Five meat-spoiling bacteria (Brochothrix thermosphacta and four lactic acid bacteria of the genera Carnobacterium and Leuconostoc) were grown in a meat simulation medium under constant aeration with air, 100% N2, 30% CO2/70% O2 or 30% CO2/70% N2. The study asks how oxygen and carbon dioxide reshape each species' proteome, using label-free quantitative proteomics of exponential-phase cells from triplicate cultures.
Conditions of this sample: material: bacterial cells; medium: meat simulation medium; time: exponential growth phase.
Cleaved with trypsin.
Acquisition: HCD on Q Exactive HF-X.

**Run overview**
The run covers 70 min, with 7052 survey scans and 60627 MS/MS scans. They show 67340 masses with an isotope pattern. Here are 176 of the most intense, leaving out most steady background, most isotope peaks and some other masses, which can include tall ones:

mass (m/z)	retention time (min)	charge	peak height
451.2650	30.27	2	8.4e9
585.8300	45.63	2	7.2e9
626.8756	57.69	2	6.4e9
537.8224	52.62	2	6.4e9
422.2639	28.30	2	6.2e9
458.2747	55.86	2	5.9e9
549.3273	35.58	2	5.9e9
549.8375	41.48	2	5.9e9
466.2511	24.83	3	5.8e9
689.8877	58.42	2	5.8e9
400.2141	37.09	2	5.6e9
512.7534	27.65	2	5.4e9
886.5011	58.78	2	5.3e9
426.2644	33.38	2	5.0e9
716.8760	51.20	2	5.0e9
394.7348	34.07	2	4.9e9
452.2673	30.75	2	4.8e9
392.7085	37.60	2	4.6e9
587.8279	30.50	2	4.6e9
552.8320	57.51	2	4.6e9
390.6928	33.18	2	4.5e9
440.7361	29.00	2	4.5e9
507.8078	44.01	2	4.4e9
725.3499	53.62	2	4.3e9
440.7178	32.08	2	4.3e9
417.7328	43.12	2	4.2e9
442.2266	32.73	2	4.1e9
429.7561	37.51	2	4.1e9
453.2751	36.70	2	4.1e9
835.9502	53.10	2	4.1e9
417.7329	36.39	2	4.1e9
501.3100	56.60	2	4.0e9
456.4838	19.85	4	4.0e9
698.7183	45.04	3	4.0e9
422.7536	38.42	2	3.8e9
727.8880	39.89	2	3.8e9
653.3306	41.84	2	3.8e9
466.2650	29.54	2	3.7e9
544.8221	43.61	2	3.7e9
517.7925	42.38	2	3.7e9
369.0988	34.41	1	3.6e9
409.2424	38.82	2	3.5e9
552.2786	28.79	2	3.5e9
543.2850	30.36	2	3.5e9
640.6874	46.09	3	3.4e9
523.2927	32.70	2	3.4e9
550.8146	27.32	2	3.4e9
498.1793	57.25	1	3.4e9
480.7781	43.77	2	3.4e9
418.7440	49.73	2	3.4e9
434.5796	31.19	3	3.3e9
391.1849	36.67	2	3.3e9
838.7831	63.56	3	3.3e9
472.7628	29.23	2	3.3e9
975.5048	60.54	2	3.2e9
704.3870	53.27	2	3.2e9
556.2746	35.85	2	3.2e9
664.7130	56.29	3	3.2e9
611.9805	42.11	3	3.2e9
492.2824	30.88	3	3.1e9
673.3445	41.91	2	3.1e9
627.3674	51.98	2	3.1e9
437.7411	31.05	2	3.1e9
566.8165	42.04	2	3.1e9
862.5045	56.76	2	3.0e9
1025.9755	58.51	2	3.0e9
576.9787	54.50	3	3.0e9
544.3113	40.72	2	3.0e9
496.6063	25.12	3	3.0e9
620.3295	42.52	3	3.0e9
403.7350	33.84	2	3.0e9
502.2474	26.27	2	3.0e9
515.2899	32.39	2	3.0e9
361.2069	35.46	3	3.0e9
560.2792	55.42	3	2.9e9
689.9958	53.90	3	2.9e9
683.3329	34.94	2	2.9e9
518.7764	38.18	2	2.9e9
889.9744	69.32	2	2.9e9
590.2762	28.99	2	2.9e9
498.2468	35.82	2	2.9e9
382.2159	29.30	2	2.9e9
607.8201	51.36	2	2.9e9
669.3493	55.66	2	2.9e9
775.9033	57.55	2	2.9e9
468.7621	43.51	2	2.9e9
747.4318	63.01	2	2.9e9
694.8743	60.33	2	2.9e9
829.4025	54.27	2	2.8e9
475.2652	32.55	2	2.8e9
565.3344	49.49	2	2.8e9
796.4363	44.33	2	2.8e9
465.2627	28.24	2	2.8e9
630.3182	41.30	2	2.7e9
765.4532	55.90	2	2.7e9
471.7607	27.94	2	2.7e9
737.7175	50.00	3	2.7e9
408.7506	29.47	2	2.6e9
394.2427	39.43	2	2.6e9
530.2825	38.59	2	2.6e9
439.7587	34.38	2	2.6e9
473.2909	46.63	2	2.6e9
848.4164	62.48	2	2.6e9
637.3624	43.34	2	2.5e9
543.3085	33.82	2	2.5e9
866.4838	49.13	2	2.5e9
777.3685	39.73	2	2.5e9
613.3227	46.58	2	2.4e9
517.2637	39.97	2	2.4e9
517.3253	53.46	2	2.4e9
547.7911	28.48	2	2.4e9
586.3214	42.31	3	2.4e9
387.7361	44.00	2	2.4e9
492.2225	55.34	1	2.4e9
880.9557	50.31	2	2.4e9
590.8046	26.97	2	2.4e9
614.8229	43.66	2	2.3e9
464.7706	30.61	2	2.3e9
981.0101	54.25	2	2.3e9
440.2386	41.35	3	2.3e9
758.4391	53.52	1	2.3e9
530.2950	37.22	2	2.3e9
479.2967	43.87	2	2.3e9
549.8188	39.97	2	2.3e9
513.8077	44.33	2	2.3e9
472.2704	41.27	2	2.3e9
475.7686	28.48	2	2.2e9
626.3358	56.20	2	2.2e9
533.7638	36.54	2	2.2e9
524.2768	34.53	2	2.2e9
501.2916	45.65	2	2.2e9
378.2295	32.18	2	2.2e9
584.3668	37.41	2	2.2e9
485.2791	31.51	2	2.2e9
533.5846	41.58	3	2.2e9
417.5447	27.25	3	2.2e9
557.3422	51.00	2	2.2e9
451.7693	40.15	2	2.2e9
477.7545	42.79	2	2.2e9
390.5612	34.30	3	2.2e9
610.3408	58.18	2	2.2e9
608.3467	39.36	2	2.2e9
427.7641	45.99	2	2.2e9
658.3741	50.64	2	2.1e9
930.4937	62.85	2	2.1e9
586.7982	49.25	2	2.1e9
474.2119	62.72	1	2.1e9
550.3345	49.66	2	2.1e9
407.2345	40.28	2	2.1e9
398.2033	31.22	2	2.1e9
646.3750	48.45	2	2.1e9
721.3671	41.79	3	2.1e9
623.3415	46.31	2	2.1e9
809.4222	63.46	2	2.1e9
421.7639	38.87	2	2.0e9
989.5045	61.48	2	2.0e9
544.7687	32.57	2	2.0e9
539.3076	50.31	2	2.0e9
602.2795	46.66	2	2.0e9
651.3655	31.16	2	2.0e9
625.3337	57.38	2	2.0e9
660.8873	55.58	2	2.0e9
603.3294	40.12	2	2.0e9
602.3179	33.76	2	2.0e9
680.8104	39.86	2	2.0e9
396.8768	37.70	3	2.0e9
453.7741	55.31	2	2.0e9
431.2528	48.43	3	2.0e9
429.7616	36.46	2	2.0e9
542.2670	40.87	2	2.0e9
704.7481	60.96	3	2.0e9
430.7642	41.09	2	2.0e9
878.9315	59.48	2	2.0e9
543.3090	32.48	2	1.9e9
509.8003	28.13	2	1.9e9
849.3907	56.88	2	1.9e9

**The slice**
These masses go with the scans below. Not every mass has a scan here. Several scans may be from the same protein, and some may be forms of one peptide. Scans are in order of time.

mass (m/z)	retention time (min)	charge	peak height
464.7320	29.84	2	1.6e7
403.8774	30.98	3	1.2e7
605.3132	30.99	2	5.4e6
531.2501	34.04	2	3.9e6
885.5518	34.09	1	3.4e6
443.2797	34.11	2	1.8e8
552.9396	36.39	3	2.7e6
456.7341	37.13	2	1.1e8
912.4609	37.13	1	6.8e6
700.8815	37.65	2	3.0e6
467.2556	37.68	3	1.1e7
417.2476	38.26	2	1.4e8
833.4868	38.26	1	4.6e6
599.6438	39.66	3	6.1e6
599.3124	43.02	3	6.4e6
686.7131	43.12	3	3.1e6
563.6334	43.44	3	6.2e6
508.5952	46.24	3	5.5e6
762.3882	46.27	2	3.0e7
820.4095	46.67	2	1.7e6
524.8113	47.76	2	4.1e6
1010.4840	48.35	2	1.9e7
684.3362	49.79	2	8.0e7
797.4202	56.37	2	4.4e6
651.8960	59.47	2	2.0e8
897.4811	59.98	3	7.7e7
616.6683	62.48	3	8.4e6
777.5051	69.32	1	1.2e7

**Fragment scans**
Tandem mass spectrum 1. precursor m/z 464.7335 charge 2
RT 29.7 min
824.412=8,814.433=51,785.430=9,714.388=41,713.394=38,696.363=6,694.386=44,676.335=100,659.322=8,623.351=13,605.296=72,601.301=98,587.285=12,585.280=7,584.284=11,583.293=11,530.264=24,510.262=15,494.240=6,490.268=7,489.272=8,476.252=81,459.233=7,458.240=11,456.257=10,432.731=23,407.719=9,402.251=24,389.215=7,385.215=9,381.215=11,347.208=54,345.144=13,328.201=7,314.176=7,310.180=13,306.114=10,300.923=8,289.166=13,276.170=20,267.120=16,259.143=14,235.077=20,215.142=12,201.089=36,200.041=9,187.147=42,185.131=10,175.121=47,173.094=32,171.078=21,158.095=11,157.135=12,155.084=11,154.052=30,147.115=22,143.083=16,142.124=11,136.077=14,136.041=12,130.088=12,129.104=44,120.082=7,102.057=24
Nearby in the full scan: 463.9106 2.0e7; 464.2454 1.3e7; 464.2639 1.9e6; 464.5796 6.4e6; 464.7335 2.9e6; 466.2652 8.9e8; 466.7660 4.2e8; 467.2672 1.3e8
Fragment ions: 147.115 [y1] | 310.180 [y2] | 381.215 [y3] | 510.262 [y4] | 623.351 [y5] | 694.386 [y6] | 235.077 [b2] | 306.114 [b3] | 129.104 [y1-H2O] | 130.088 [y1-NH3] | 171.078 [b2-CH4SO] | 432.731 [prec-CH4SO^2+] | 102.057 [imm E] | 136.077 [imm Y]
Best hit: SM(ox)AIEAYK
Assignment confidence: 90%
Protein: D-alanine--D-alanine ligase (ddl, A0AB35G139)
Apparently also in the isolation window: KQASDAIAEEATR, 3+, precursor 463.91. Ions: 175.121 [y1] | 276.170 [y2] | 328.201 [b3] | 347.208 [y3] | 476.252 [y4] | 530.264 [b5] | 601.301 [b6] | 605.296 [y5] | 676.335 [y6] | 714.388 [b7]

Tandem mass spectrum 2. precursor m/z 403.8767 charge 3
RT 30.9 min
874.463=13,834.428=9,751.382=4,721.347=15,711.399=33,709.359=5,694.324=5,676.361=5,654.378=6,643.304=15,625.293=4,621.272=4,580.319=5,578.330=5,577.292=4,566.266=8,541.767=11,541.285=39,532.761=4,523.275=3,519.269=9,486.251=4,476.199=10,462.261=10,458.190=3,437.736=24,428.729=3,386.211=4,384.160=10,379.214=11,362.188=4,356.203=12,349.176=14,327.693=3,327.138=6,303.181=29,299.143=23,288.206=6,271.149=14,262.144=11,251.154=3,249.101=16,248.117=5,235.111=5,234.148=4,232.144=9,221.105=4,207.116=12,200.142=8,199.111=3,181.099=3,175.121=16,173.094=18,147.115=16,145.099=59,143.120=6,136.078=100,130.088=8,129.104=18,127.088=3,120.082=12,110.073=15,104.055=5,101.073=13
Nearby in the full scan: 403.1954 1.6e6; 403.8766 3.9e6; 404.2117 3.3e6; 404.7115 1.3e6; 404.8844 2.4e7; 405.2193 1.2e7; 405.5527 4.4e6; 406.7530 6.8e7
Fragment ions: 175.121 [y1] | 303.181 [y2] | 271.149 [y4^2+] | 654.378 [y5] | 327.693 [y5^2+] | 711.399 [y6] | 356.203 [y6^2+] | 874.463 [y7] | 437.736 [y7^2+] | 519.269 [y8^2+] | 173.094 [b2] | 523.275 [y4-H2O] | 262.144 [y4-H2O^2+] | 428.729 [y7-H2O^2+] | 145.099 [a2] | 207.116 [internal AY-CO] | 235.111 [internal AY] | 251.154 [internal IH] | 299.143 [internal YY-CO] | 327.138 [internal YY] | 384.160 [internal YYG] | 101.073 [imm Q] | 110.073 [imm H] | 136.078 [imm Y]
Best hit: TAYYGIHTQR
Assignment confidence: 99%
Protein: Aspartate ammonia-lyase (KIJ07_01800, A0ABS7V1G6)

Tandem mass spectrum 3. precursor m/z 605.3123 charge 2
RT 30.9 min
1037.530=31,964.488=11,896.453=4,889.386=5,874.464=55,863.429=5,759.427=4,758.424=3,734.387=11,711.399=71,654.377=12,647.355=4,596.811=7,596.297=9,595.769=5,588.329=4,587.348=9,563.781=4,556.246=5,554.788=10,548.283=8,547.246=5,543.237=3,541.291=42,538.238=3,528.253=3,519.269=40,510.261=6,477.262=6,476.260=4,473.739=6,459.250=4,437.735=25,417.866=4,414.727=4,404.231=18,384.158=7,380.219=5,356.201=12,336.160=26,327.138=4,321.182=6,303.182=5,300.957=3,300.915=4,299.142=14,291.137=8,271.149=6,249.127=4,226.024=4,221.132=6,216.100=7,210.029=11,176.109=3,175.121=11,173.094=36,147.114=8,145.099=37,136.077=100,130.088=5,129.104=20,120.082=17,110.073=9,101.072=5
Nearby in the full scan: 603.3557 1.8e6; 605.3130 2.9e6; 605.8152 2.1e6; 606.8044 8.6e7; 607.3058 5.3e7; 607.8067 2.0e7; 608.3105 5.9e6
The same neutral mass as scan 2, at another charge and at about the same time. Shared peaks include that scan's y1, y2, y5, y6, y6^2+, y7, y7^2+ and y8^2+.
Fragment ions: 175.121 [y1] | 303.182 [y2] | 404.231 [y3] | 541.291 [y4] | 654.377 [y5] | 711.399 [y6] | 356.201 [y6^2+] | 874.464 [y7] | 437.735 [y7^2+] | 1037.530 [y8] | 519.269 [y8^2+] | 554.788 [y9^2+] | 173.094 [b2] | 336.160 [b3] | 556.246 [b5] | 510.261 [y8-H2O^2+] | 538.238 [b5-H2O] | 145.099 [a2] | 528.253 [a5] | 299.142 [internal YY-CO] | 327.138 [internal YY] | 384.158 [internal YYG] | 101.072 [imm Q] | 110.073 [imm H] | 136.077 [imm Y]
Best hit: TAYYGIHTQR
Assignment confidence: 99%
Protein: Aspartate ammonia-lyase (KIJ07_01800, A0ABS7V1G6)

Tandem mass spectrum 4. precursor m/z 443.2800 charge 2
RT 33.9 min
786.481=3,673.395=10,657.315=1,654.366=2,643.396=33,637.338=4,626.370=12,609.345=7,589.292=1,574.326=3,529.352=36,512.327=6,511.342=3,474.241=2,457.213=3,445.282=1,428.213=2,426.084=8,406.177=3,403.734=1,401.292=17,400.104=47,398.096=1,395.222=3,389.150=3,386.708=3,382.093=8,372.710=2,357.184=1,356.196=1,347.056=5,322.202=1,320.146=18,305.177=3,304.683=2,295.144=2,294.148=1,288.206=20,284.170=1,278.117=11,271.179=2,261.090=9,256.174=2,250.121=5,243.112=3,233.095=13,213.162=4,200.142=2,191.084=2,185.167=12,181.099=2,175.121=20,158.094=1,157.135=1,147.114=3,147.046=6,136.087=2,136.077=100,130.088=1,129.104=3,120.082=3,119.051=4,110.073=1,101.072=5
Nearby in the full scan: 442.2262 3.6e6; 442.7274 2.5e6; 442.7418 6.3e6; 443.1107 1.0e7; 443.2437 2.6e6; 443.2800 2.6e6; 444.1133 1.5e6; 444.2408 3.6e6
Fragment ions: 147.114 [y1] | 445.282 [y4] | 574.326 [y5] | 673.395 [y6] | 786.481 [y7] | 213.162 [b2] | 129.104 [y1-H2O] | 130.088 [y1-NH3] | 185.167 [a2] | 101.072 [imm Q]
Best hit: VLVEQAVK
Assignment confidence: 90%
Protein: D-alanine--D-alanine ligase (ddl, A0AB35G139)

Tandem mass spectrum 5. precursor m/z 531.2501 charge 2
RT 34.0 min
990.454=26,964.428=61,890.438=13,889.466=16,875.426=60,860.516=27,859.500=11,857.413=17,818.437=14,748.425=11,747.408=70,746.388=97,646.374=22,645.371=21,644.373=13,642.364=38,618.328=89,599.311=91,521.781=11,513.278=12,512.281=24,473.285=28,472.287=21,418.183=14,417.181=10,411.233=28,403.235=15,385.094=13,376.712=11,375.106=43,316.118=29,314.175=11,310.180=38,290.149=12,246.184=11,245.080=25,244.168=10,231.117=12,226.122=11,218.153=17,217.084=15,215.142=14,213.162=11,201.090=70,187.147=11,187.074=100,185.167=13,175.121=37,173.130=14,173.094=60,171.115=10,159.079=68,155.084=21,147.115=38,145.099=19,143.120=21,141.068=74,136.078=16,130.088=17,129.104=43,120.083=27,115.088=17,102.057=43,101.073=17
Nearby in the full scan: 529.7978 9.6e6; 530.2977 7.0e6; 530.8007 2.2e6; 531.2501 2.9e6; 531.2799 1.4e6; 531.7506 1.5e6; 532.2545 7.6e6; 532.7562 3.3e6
Fragment ions: 147.115 [y1] | 310.180 [y2] | 411.233 [y3] | 512.281 [y4] | 599.311 [y5] | 746.388 [y6] | 875.426 [y7] | 990.454 [y8] | 187.074 [b2] | 316.118 [b3] | 129.104 [y1-H2O] | 130.088 [y1-NH3] | 857.413 [y7-H2O] | 159.079 [a2] | 102.057 [imm E] | 120.083 [imm F] | 136.078 [imm Y]
Best hit: ADEFSTTYK
Assignment confidence: 99%
Protein: Aspartate ammonia-lyase (KIJ07_01800, A0ABS7V1G6)

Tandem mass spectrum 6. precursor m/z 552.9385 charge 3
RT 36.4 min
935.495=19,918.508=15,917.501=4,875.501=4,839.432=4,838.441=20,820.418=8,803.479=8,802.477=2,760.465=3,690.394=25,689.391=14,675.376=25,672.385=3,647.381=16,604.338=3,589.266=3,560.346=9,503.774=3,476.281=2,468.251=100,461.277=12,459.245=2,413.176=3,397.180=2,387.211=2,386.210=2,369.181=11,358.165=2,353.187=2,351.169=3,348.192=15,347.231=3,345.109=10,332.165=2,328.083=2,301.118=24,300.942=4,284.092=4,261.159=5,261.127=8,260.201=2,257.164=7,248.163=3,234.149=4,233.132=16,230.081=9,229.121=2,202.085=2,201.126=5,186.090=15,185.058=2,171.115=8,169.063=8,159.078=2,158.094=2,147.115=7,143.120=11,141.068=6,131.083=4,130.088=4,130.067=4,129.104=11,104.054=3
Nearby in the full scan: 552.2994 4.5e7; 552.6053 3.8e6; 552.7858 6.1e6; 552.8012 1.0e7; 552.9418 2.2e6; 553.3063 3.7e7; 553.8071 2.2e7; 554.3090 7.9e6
Fragment ions: nothing assigned
Best hit: no reliable match

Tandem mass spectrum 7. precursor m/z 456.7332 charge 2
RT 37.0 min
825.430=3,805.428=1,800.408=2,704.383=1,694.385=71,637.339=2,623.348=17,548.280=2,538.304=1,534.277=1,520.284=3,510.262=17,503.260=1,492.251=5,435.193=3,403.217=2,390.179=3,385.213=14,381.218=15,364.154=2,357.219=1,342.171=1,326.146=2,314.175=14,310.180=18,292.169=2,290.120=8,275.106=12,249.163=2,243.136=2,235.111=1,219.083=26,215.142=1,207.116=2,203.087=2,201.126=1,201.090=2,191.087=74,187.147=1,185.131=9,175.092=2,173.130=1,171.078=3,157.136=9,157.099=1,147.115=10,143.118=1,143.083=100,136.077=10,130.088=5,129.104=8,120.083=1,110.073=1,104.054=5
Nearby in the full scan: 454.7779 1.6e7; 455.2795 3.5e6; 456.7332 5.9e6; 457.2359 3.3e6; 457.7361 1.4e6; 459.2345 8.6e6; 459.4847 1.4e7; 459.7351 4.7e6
Compared with scan 1, this peptide measures about 16.00 Da lighter. The peaks in common include that scan's y1, y2, y3, y4, y5 and y6. Moved by the same mass: scan 1's b2 to 219.083, b3 to 290.120.
Fragment ions: 147.115 [y1] | 310.180 [y2] | 381.218 [y3] | 510.262 [y4] | 623.348 [y5] | 694.385 [y6] | 825.430 [y7] | 219.083 [b2] | 290.120 [b3] | 129.104 [y1-H2O] | 130.088 [y1-NH3] | 292.169 [y2-H2O] | 492.251 [y4-H2O] | 191.087 [a2] | 157.136 [internal AI-CO] | 175.092 [internal MA-CO] | 185.131 [internal AI] | 201.090 [internal EA] | 203.087 [internal MA] | 207.116 [internal AY-CO] | 215.142 [internal IE-CO] | 235.111 [internal AY] | 243.136 [internal IE] | 314.175 [internal AIE] | 364.154 [internal EAY] | 385.213 [internal AIEA] | 104.054 [imm M] | 136.077 [imm Y]
Best hit: SMAIEAYK
Assignment confidence: 99%
Protein: D-alanine--D-alanine ligase (ddl, A0AB35G139)

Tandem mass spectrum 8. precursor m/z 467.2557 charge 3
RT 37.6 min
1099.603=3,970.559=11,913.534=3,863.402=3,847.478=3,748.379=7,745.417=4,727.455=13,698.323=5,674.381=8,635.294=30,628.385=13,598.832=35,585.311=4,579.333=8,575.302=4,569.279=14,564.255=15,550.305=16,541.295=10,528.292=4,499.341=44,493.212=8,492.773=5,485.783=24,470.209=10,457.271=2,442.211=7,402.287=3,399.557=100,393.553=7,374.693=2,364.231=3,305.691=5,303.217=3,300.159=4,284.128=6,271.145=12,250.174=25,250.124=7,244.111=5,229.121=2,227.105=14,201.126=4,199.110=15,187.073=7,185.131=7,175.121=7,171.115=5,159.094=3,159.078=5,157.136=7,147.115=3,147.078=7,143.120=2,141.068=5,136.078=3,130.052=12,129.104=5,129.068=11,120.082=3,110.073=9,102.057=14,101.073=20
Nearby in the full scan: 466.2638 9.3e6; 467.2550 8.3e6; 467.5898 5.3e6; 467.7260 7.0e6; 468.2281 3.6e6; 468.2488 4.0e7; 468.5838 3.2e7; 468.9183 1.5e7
Fragment ions: 147.078 [y1] | 199.110 [b2] | 847.478 [b8] | 492.773 [b9^2+] | 528.292 [b10^2+] | 129.068 [y1-H2O] | 130.052 [y1-NH3] | 171.115 [a2] | 300.159 [a3] | 101.073 [imm Q] | 102.057 [imm E] | 110.073 [imm H]
Best hit: TPEHGLVLHAPTQ
Assignment confidence: 90%
Protein: Aspartate ammonia-lyase (KIJ07_01800, A0ABS7V1G6)

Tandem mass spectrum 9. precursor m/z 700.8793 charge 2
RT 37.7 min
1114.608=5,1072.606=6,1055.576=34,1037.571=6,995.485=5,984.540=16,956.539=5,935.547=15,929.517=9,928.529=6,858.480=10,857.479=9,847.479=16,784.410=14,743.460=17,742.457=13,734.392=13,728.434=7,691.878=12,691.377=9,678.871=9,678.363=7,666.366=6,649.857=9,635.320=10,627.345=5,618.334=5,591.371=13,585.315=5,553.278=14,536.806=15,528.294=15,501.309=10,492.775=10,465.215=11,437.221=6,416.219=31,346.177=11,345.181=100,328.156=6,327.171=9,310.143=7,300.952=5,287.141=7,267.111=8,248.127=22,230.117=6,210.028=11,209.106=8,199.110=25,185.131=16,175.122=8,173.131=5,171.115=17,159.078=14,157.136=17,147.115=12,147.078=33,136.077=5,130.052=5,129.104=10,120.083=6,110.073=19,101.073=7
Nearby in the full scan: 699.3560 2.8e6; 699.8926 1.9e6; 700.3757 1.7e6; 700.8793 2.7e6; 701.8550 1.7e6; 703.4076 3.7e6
Fragment ions: 147.078 [y1] | 248.127 [y2] | 345.181 [y3] | 416.219 [y4] | 553.278 [y5] | 666.366 [y6] | 935.547 [y9] | 1072.606 [y10] | 536.806 [y10^2+] | 649.857 [y12^2+] | 199.110 [b2] | 328.156 [b3] | 465.215 [b4] | 635.320 [b6] | 734.392 [b7] | 847.479 [b8] | 984.540 [b9] | 492.775 [b9^2+] | 1055.576 [b10] | 528.294 [b10^2+] | 627.345 [b12^2+] | 130.052 [y1-NH3] | 230.117 [y2-H2O] | 327.171 [y3-H2O] | 310.143 [b3-H2O] | 1037.571 [b10-H2O] | 618.334 [b12-H2O^2+] | 171.115 [a2] | 437.221 [a4] | 956.539 [a9] | 691.377 [prec-H2O^2+] | 209.106 [internal HA] | 267.111 [internal EH] | 101.073 [imm Q] | 110.073 [imm H] | 691.878 [prec-H2O^2+ M+1]
Best hit: TPEHGLVLHAPTQ isolated at M+1
Assignment confidence: 99%
Protein: Aspartate ammonia-lyase (KIJ07_01800, A0ABS7V1G6)

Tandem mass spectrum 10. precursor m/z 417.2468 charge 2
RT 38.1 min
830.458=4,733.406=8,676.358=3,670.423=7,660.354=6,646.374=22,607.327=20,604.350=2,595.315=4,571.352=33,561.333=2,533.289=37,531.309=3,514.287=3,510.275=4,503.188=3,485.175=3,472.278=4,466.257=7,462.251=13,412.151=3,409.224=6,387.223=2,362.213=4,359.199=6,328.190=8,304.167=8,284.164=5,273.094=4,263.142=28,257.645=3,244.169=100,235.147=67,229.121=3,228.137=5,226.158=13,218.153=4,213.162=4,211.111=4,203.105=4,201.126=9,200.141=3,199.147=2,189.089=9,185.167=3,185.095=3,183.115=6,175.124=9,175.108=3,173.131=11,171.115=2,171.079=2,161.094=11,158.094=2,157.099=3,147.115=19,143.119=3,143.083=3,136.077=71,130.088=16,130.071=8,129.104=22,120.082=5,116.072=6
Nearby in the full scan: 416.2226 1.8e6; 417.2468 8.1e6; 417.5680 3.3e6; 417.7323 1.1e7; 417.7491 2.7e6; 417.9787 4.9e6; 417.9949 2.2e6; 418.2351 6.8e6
Fragment ions: 147.115 [y1] | 244.169 [y2] | 359.199 [y3] | 472.278 [y4] | 571.352 [y5] | 670.423 [y6] | 263.142 [b2] | 362.213 [b3] | 129.104 [y1-H2O] | 130.088 [y1-NH3] | 226.158 [y2-H2O] | 235.147 [a2] | 185.167 [internal VL-CO] | 199.147 [internal VV] | 201.126 [internal LD-CO] | 213.162 [internal VL] | 229.121 [internal LD] | 328.190 [internal VLD] | 136.077 [imm Y]
Best hit: YVVLDPK
Assignment confidence: 99%
Protein: D-alanine--D-alanine ligase (ddl, A0AB35G139)

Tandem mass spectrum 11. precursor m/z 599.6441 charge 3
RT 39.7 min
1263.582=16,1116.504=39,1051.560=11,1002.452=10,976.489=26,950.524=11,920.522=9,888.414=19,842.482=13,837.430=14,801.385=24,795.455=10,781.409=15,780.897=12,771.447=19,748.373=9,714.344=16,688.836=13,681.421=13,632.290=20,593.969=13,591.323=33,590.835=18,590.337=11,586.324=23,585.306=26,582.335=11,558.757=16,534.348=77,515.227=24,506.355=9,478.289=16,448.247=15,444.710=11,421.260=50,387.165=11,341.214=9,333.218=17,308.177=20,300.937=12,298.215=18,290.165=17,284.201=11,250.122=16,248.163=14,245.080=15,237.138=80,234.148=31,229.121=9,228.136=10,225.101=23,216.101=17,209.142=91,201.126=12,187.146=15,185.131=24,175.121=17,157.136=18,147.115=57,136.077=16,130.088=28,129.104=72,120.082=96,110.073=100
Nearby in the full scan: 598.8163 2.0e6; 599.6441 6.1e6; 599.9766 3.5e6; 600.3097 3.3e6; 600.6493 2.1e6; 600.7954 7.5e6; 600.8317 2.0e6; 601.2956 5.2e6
Fragment ions: 147.115 [y1] | 234.148 [y2] | 333.218 [y3] | 448.247 [y4] | 585.306 [y5] | 714.344 [y6] | 801.385 [y7] | 888.414 [y8] | 444.710 [y8^2+] | 1002.452 [y9] | 1116.504 [y11] | 558.757 [y11^2+] | 1263.582 [y12] | 632.290 [y12^2+] | 688.836 [y13^2+] | 780.897 [y15^2+] | 237.138 [b2] | 308.177 [b3] | 421.260 [b4] | 534.348 [b5] | 681.421 [b6] | 341.214 [b6^2+] | 795.455 [b8] | 129.104 [y1-H2O] | 130.088 [y1-NH3] | 290.165 [b3-H2O] | 209.142 [a2] | 506.355 [a5] | 593.969 [prec-NH3^3+] | 157.136 [internal AL-CO] | 185.131 [internal AL] | 284.201 [internal VAL] | 298.215 [internal ALL] | 110.073 [imm H] | 120.082 [imm F]
Best hit: HVALLFGGNSSEHDVSK
Assignment confidence: 99%
Protein: D-alanine--D-alanine ligase (ddl, A0AB35G139)

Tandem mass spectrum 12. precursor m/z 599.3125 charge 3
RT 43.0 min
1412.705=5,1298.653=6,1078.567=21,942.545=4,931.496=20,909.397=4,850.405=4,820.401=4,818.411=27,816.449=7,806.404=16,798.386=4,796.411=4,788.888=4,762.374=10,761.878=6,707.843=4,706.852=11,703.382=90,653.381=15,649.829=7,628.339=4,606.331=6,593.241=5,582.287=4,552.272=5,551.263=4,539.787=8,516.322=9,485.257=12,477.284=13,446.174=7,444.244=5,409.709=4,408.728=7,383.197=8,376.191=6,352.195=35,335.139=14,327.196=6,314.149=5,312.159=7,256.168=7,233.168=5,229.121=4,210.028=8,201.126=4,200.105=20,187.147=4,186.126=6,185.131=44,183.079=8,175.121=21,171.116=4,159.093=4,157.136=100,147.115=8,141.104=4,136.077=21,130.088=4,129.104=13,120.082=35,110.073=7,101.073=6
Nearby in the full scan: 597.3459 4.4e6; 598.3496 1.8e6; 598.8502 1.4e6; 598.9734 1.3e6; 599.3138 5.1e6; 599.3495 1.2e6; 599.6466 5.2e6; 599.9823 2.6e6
Fragment ions: 175.121 [y1] | 477.284 [y4] | 606.331 [y5] | 703.382 [y6] | 352.195 [y6^2+] | 818.411 [y7] | 409.709 [y7^2+] | 931.496 [y8] | 1078.567 [y9] | 539.787 [y9^2+] | 1298.653 [y11] | 649.829 [y11^2+] | 1412.705 [y12] | 706.852 [y12^2+] | 806.404 [y14^2+] | 185.131 [b2] | 256.168 [b3] | 761.878 [y13-H2O^2+] | 762.374 [y13-NH3^2+] | 157.136 [a2] | 200.105 [internal AQ] | 201.126 [internal LD-CO] | 229.121 [internal LD] | 314.149 [internal AQN] | 335.139 [internal NGY] | 376.191 [internal FLD] | 101.073 [imm Q] | 120.082 [imm F] | 136.077 [imm Y]
Best hit: AIAQNGYFLDPESSKR
Assignment confidence: 99%
Protein: D-alanine--D-alanine ligase (ddl, A0AB35G139)

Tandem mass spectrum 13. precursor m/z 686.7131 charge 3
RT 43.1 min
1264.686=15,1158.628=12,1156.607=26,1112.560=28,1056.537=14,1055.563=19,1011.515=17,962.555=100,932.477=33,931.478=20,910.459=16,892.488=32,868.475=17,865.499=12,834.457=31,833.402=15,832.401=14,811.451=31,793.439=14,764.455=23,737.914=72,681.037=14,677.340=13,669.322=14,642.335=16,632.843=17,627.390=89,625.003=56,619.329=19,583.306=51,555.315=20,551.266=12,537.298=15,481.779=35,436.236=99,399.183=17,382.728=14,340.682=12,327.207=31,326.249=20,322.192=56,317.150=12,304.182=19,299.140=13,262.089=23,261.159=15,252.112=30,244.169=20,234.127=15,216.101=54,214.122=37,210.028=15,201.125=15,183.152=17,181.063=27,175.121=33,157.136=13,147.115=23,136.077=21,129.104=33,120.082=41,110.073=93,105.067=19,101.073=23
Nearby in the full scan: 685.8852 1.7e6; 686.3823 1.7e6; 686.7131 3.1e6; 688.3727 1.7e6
Fragment ions: 175.121 [y1] | 627.390 [y5] | 764.455 [y6] | 382.728 [y6^2+] | 865.499 [y7] | 962.555 [y8] | 481.779 [y8^2+] | 1264.686 [y11] | 632.843 [y11^2+] | 737.914 [y13^2+] | 811.451 [y14^2+] | 868.475 [y15^2+] | 625.003 [y16^3+] | 322.192 [b3] | 436.236 [b4] | 583.306 [b5] | 340.682 [b6^2+] | 793.439 [b7] | 537.298 [y9-NH3^2+] | 304.182 [b3-H2O] | 157.136 [a2] | 555.315 [a5] | 201.125 [internal IS] | 216.101 [internal SQ] | 252.112 [internal HN] | 399.183 [internal HNF] | 101.073 [imm Q] | 110.073 [imm H] | 120.082 [imm F]
Best hit: ALHNFPISSQPTHPELIR isolated at M+1
Assignment confidence: 99%
Protein: Aspartate ammonia-lyase (KIJ07_01800, A0ABS7V1G6)

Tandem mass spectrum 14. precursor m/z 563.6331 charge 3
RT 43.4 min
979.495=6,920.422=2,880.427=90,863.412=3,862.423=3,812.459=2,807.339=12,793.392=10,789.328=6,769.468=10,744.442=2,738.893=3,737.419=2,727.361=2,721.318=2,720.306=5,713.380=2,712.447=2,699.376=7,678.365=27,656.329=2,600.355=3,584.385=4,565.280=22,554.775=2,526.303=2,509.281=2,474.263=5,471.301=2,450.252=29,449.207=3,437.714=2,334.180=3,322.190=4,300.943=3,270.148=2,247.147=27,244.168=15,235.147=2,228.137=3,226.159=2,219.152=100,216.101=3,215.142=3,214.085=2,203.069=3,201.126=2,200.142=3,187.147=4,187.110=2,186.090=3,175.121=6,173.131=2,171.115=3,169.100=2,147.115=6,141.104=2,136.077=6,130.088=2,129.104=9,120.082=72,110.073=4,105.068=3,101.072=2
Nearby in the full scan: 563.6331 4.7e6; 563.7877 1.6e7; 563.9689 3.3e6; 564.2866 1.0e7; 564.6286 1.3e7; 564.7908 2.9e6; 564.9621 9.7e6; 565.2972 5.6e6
Fragment ions: 147.115 [y1] | 244.168 [y2] | 471.301 [y4] | 584.385 [y5] | 712.447 [y6] | 769.468 [y7] | 720.306 [b6] | 807.339 [b7] | 920.422 [b8] | 129.104 [y1-H2O] | 130.088 [y1-NH3] | 226.159 [y2-H2O] | 789.328 [b7-H2O] | 101.072 [imm Q]
Best hit: MRTESDSLGQLNIPK
Assignment confidence: 90%
Protein: Aspartate ammonia-lyase (KIJ07_01800, A0ABS7V1G6)

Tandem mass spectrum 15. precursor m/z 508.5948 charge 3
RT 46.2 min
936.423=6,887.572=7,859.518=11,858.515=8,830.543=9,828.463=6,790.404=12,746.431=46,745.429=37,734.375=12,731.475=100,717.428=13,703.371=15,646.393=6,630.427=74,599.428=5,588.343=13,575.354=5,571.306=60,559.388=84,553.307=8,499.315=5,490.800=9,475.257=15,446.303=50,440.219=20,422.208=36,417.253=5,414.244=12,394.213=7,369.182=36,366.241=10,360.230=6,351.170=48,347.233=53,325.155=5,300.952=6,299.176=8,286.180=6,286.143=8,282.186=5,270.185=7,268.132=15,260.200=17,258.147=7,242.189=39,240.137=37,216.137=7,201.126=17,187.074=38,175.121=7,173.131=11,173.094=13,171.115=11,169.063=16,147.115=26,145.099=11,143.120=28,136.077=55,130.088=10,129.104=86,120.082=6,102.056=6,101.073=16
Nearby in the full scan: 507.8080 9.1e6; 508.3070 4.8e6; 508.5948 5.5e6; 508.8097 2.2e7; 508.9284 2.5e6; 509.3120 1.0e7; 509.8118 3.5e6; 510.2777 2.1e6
Fragment ions: 147.115 [y1] | 360.230 [y3] | 475.257 [y4] | 588.343 [y5] | 703.371 [y6] | 790.404 [y7] | 571.306 [b4] | 734.375 [b5] | 129.104 [y1-H2O] | 130.088 [y1-NH3] | 136.077 [imm Y]
Best hit: RLWDYSDIDNVK
Assignment confidence: 99%
Protein: D-alanine--D-alanine ligase (ddl, A0AB35G139)
Apparently also in the isolation window: EGVTAIVSIK, 2+, precursor 508.81. Ions: 187.074 [b2] | 260.200 [y2] | 286.143 [b3] | 347.233 [y3] | 446.303 [y4] | 559.388 [y5] | 630.427 [y6] | 731.475 [y7] | 830.543 [y8] | 887.572 [y9]

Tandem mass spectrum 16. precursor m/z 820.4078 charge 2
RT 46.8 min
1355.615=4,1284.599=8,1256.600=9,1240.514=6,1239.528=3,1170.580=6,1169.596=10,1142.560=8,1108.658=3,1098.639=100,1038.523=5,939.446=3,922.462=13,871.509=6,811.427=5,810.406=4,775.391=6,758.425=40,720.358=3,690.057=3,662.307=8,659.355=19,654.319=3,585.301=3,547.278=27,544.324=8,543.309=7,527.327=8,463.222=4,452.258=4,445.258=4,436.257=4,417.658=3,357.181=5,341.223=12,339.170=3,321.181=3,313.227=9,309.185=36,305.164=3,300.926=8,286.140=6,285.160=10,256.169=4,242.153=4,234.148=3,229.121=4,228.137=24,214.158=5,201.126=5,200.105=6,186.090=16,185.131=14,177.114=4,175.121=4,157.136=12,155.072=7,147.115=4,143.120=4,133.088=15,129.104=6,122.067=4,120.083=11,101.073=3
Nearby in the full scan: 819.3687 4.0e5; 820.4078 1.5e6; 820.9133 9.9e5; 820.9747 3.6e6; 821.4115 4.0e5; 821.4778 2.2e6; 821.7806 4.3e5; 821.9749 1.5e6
Relative to scan 12, this peptide measures about 156.11 Da lighter. Shared peaks include that scan's b2 and b3. Shifted by that mass: scan 12's y6 to 547.278 (y5 here), y7 to 662.307 (y6 here), y8 to 775.391 (y7 here), y9 to 922.462 (y8 here), y11 to 1142.560 (y10 here).
Fragment ions: 147.115 [y1] | 234.148 [y2] | 321.181 [y3] | 547.278 [y5] | 662.307 [y6] | 775.391 [y7] | 922.462 [y8] | 1142.560 [y10] | 1256.600 [y11] | 185.131 [b2] | 256.169 [b3] | 129.104 [y1-H2O] | 157.136 [a2] | 101.073 [imm Q] | 120.083 [imm F]
Best hit: AIAQNGYFLDPESSK
Assignment confidence: 99%
Protein: D-alanine--D-alanine ligase (ddl, A0AB35G139)

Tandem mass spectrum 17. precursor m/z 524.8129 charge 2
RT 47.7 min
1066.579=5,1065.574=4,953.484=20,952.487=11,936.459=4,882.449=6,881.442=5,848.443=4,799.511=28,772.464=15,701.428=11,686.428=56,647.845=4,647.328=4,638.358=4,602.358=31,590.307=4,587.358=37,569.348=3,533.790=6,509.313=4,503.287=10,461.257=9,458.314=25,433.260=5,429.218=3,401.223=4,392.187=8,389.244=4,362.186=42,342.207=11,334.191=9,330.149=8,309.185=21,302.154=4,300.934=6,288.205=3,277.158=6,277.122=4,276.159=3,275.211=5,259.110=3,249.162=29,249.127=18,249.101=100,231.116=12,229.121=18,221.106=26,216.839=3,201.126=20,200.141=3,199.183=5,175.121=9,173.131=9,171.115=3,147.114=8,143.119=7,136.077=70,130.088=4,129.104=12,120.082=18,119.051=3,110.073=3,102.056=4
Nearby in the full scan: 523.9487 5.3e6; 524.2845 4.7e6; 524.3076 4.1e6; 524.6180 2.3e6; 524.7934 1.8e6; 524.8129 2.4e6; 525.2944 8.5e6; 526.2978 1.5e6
Fragment ions: 147.114 [y1] | 276.159 [y2] | 503.287 [y4] | 602.358 [y5] | 772.464 [y7] | 277.158 [b2] | 129.104 [y1-H2O] | 130.088 [y1-NH3] | 249.162 [a2] | 102.056 [imm E] | 136.077 [imm Y]
Best hit: IYLGVLNEK
Assignment confidence: 65%
Protein: Tyrosine recombinase XerC (xerC, A0AAW9KEF7, Carnobacterium maltaromaticum), if the peptide is right
Apparently also in the isolation window: YLDLIANEESFKK, 3+, precursor 523.95. Ions: 275.211 [y2] | 392.187 [b3] | 509.313 [y4] | 638.358 [y5] | 881.442 [y7] | 952.487 [y8] | 1065.574 [y9]

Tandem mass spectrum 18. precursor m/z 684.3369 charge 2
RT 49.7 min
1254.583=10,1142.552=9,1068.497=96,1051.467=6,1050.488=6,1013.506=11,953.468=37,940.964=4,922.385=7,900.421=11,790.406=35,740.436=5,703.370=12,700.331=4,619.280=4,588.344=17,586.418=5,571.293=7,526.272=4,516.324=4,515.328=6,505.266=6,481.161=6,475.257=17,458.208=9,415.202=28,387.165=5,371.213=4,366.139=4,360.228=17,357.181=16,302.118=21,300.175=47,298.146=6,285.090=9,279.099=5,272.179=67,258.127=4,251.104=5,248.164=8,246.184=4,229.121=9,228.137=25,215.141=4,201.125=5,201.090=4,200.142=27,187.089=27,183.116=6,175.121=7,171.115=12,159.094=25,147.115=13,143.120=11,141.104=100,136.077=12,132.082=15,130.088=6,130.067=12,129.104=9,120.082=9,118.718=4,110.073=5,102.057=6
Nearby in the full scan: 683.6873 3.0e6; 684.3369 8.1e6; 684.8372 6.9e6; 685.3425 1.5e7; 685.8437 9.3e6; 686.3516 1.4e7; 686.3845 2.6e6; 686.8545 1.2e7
Against scan 15, this peptide measures about 156.10 Da lighter. Recurring here: that scan's y1, y3, y4, y5, y6 and y7. Moved by the same mass: that scan's b4 to 415.202 (b3 here).
Fragment ions: 147.115 [y1] | 246.184 [y2] | 360.228 [y3] | 475.257 [y4] | 588.344 [y5] | 703.370 [y6] | 790.406 [y7] | 953.468 [y8] | 1068.497 [y9] | 1254.583 [y10] | 300.175 [b2] | 415.202 [b3] | 129.104 [y1-H2O] | 130.088 [y1-NH3] | 1050.488 [y9-H2O] | 1051.467 [y9-NH3] | 619.280 [y10-NH3^2+] | 272.179 [a2] | 201.125 [internal DI-CO] | 229.121 [internal DI] | 251.104 [internal YS] | 279.099 [internal DY] | 302.118 [internal WD] | 481.161 [internal DYSD] | 136.077 [imm Y] | 159.094 [imm W]
Best hit: LWDYSDIDNVK
Assignment confidence: 99%
Protein: D-alanine--D-alanine ligase (ddl, A0AB35G139)

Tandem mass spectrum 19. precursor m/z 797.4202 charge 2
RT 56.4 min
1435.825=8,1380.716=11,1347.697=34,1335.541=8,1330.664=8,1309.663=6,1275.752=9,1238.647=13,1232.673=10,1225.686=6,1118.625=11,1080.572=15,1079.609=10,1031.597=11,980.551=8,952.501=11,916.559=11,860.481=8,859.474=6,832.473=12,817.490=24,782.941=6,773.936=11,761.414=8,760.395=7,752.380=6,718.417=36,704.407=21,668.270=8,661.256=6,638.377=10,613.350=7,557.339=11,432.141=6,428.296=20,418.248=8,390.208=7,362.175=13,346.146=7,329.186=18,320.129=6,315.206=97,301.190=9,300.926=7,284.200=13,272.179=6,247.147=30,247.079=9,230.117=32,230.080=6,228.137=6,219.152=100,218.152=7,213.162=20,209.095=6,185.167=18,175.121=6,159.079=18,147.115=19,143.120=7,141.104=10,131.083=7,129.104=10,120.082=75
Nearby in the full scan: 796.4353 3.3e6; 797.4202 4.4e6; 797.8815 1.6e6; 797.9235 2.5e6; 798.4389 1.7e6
Fragment ions: 147.115 [y1] | 218.152 [y2] | 315.206 [y3] | 428.296 [y4] | 557.339 [y5] | 704.407 [y6] | 817.490 [y7] | 916.559 [y8] | 1031.597 [y9] | 1118.625 [y10] | 1232.673 [y11] | 1347.697 [y12] | 247.147 [b2] | 362.175 [b3] | 129.104 [y1-H2O] | 1330.664 [y12-NH3] | 661.256 [b6-NH3] | 219.152 [a2] | 185.167 [internal VL-CO] | 213.162 [internal VL] | 230.080 [internal DN] | 390.208 [internal LFE] | 432.141 [internal DNSD] | 120.082 [imm F]
Best hit: FVDNSDVLFEIPAK
Assignment confidence: 99%
Protein: D-alanine--D-alanine ligase (ddl, A0AB35G139)

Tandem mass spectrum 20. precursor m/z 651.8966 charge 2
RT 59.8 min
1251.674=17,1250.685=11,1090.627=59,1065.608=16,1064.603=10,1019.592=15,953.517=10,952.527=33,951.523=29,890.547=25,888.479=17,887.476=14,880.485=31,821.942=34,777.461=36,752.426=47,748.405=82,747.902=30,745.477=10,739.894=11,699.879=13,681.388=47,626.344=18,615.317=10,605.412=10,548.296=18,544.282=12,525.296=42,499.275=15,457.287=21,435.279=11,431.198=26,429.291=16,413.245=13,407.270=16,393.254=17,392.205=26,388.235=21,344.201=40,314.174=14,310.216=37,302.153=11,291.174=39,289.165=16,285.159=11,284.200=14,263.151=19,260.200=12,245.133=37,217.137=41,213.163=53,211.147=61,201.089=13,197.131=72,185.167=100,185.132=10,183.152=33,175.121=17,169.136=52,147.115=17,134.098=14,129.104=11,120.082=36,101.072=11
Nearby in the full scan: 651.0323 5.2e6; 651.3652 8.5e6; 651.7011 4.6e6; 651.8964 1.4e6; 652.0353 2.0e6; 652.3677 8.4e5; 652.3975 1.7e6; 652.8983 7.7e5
Fragment ions: 147.115 [y1] | 393.254 [y3] | 605.412 [y5] | 777.461 [y7] | 890.547 [y8] | 1019.592 [y9] | 1090.627 [y10] | 213.163 [b2] | 284.200 [b3] | 413.245 [b4] | 129.104 [y1-H2O] | 185.167 [a2] | 314.174 [internal IAE] | 120.082 [imm F]
Best hit: VIAELGDIVFVK
Assignment confidence: 99%
Protein: D-alanine--D-alanine ligase (ddl, A0AB35G139)
Apparently also in the isolation window: LPVFPFGELAQAGVHVNR, 3+, precursor 651.03. Ions: 175.121 [y1] | 211.147 [b2] | 289.165 [y2] | 310.216 [b3] | 388.235 [y3] | 457.287 [b4] | 525.296 [y4] | 681.388 [y6] | 752.426 [y7] | 880.485 [y8] | 887.476 [b8] | 951.523 [y9] | 1064.603 [y10] | 1250.685 [y12]

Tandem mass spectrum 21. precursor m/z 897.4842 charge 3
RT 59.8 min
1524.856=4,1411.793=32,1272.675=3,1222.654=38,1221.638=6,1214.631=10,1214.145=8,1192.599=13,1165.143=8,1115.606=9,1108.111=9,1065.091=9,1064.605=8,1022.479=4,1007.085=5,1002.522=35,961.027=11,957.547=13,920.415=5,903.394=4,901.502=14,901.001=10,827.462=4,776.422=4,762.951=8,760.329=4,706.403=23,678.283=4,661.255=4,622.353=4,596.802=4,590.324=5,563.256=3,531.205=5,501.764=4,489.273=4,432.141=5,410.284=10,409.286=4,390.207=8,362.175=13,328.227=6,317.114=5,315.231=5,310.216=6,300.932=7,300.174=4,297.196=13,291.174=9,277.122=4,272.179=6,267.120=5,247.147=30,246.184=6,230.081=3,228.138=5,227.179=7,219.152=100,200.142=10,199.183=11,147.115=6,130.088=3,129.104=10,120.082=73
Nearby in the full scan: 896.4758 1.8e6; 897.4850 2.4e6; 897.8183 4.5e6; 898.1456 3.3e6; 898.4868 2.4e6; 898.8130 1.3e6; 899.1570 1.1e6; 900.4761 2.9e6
Compared with scan 19, this peptide measures about 1096.60 Da heavier. The peaks in common include that scan's b2, b3 and y1. Moved by the same mass: scan 19's y3 to 1411.793 (y13 here).
Fragment ions: 147.115 [y1] | 246.184 [y2] | 489.273 [y4] | 590.324 [y5] | 776.422 [y7] | 1002.522 [y9] | 501.764 [y9^2+] | 1115.606 [y10] | 622.353 [y11^2+] | 1411.793 [y13] | 706.403 [y13^2+] | 762.951 [y14^2+] | 827.462 [y15^2+] | 901.001 [y16^2+] | 957.547 [y17^2+] | 1007.085 [y18^2+] | 1064.605 [y19^2+] | 1108.111 [y20^2+] | 1165.143 [y21^2+] | 1222.654 [y22^2+] | 247.147 [b2] | 362.175 [b3] | 563.256 [b5] | 678.283 [b6] | 1272.675 [b23^2+] | 129.104 [y1-H2O] | 130.088 [y1-NH3] | 661.255 [b6-NH3] | 760.329 [b7-NH3] | 1214.631 [b22-NH3^2+] | 219.152 [a2] | 200.142 [internal AK] | 230.081 [internal DN] | 277.122 [internal FE] | 297.196 [internal PAK] | 317.114 [internal DNS] | 390.207 [internal LFE] | 410.284 [internal IPAK] | 432.141 [internal DNSD] | 120.082 [imm F] | 901.502 [y16^2+ M+1]
Best hit: FVDNSDVLFEIPAKLPESVTNEVK
Assignment confidence: 99%
Protein: D-alanine--D-alanine ligase (ddl, A0AB35G139)

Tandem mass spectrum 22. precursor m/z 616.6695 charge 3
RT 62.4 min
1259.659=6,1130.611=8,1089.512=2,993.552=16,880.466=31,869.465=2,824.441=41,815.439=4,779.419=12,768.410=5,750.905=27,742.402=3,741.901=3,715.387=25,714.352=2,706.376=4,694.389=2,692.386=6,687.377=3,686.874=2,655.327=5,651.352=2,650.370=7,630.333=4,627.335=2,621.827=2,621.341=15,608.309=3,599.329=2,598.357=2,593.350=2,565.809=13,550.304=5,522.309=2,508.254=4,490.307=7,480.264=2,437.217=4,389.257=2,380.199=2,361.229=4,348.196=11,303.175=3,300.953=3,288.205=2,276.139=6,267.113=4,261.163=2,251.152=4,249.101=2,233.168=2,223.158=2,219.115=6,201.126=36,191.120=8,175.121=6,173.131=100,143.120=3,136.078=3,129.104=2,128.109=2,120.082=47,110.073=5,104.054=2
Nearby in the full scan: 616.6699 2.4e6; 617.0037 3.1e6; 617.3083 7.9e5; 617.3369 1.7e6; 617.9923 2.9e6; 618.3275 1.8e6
Fragment ions: 175.121 [y1] | 288.205 [y2] | 389.257 [y3] | 490.307 [y4] | 621.341 [y5] | 692.386 [y6] | 779.419 [y7] | 880.466 [y8] | 993.552 [y9] | 1130.611 [y10] | 565.809 [y10^2+] | 1259.659 [y11] | 630.333 [y11^2+] | 686.874 [y12^2+] | 715.387 [y13^2+] | 750.905 [y14^2+] | 824.441 [y15^2+] | 201.126 [b2] | 348.196 [b3] | 706.376 [y13-H2O^2+] | 741.901 [y14-H2O^2+] | 815.439 [y15-H2O^2+] | 173.131 [a2] | 191.120 [internal FA-CO] | 219.115 [internal FA] | 223.158 [internal HL-CO] | 233.168 [internal LF-CO] | 249.101 [internal EH-H2O] | 251.152 [internal HL] | 261.163 [internal LF] | 267.113 [internal EH] | 276.139 [internal FAG] | 380.199 [internal IEH] | 437.217 [internal GIEH] | 104.054 [imm M] | 110.073 [imm H] | 120.082 [imm F] | 742.402 [y14-H2O^2+ M+1]
Best hit: SLFAGIEHLTSAMTTLR
Assignment confidence: 99%
Protein: Aspartate ammonia-lyase (KIJ07_01800, A0ABS7V1G6)

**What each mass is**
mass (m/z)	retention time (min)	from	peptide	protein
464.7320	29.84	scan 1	SM(ox)AIEAYK	ddl
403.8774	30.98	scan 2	TAYYGIHTQR	Aspartate ammonia-lyase (A0ABS7V1G6)
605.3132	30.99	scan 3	TAYYGIHTQR	Aspartate ammonia-lyase (A0ABS7V1G6)
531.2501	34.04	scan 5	ADEFSTTYK	Aspartate ammonia-lyase (A0ABS7V1G6)
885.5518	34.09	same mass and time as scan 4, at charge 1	VLVEQAVK	ddl
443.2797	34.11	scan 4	VLVEQAVK	ddl
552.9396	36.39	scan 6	not assigned	-
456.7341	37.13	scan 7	SMAIEAYK	ddl
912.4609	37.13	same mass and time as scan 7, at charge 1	SMAIEAYK	ddl
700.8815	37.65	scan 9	TPEHGLVLHAPTQ isolated at M+1	Aspartate ammonia-lyase (A0ABS7V1G6)
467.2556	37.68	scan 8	TPEHGLVLHAPTQ	Aspartate ammonia-lyase (A0ABS7V1G6)
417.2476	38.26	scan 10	YVVLDPK	ddl
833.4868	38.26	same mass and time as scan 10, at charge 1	YVVLDPK	ddl
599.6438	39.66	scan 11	HVALLFGGNSSEHDVSK	ddl
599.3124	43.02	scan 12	AIAQNGYFLDPESSKR	ddl
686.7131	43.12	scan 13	ALHNFPISSQPTHPELIR isolated at M+1	Aspartate ammonia-lyase (A0ABS7V1G6)
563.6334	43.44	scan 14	MRTESDSLGQLNIPK	Aspartate ammonia-lyase (A0ABS7V1G6)
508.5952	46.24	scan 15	RLWDYSDIDNVK	ddl
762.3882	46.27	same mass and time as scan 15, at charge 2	RLWDYSDIDNVK	ddl
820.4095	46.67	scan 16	AIAQNGYFLDPESSK	ddl
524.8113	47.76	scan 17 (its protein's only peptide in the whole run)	IYLGVLNEK (uncertain)	xerC, if the peptide is right (rests on one peptide)
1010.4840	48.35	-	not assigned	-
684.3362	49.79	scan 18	LWDYSDIDNVK	ddl
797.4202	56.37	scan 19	FVDNSDVLFEIPAK	ddl
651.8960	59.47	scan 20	VIAELGDIVFVK	ddl
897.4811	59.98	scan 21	FVDNSDVLFEIPAKLPESVTNEVK	ddl
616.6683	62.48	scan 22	SLFAGIEHLTSAMTTLR	Aspartate ammonia-lyase (A0ABS7V1G6)
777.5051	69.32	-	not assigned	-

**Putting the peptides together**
- Scans 1, 4, 7, 10, 11, 12, 15, 16, 18, 19, 20 and 21: 11 peptides of D-alanine--D-alanine ligase (ddl, A0AB35G139). These scans cover residues 5-21, 43-58, 153-159, 169-180, 213-220, 261-292 and 331-342 of its 377 residues.
- Scans 2, 3, 5, 8, 9, 13, 14 and 22: 6 peptides of Aspartate ammonia-lyase (KIJ07_01800, A0ABS7V1G6). These scans cover residues 1-43, 172-180, 365-381 and 462-474 of its 474 residues.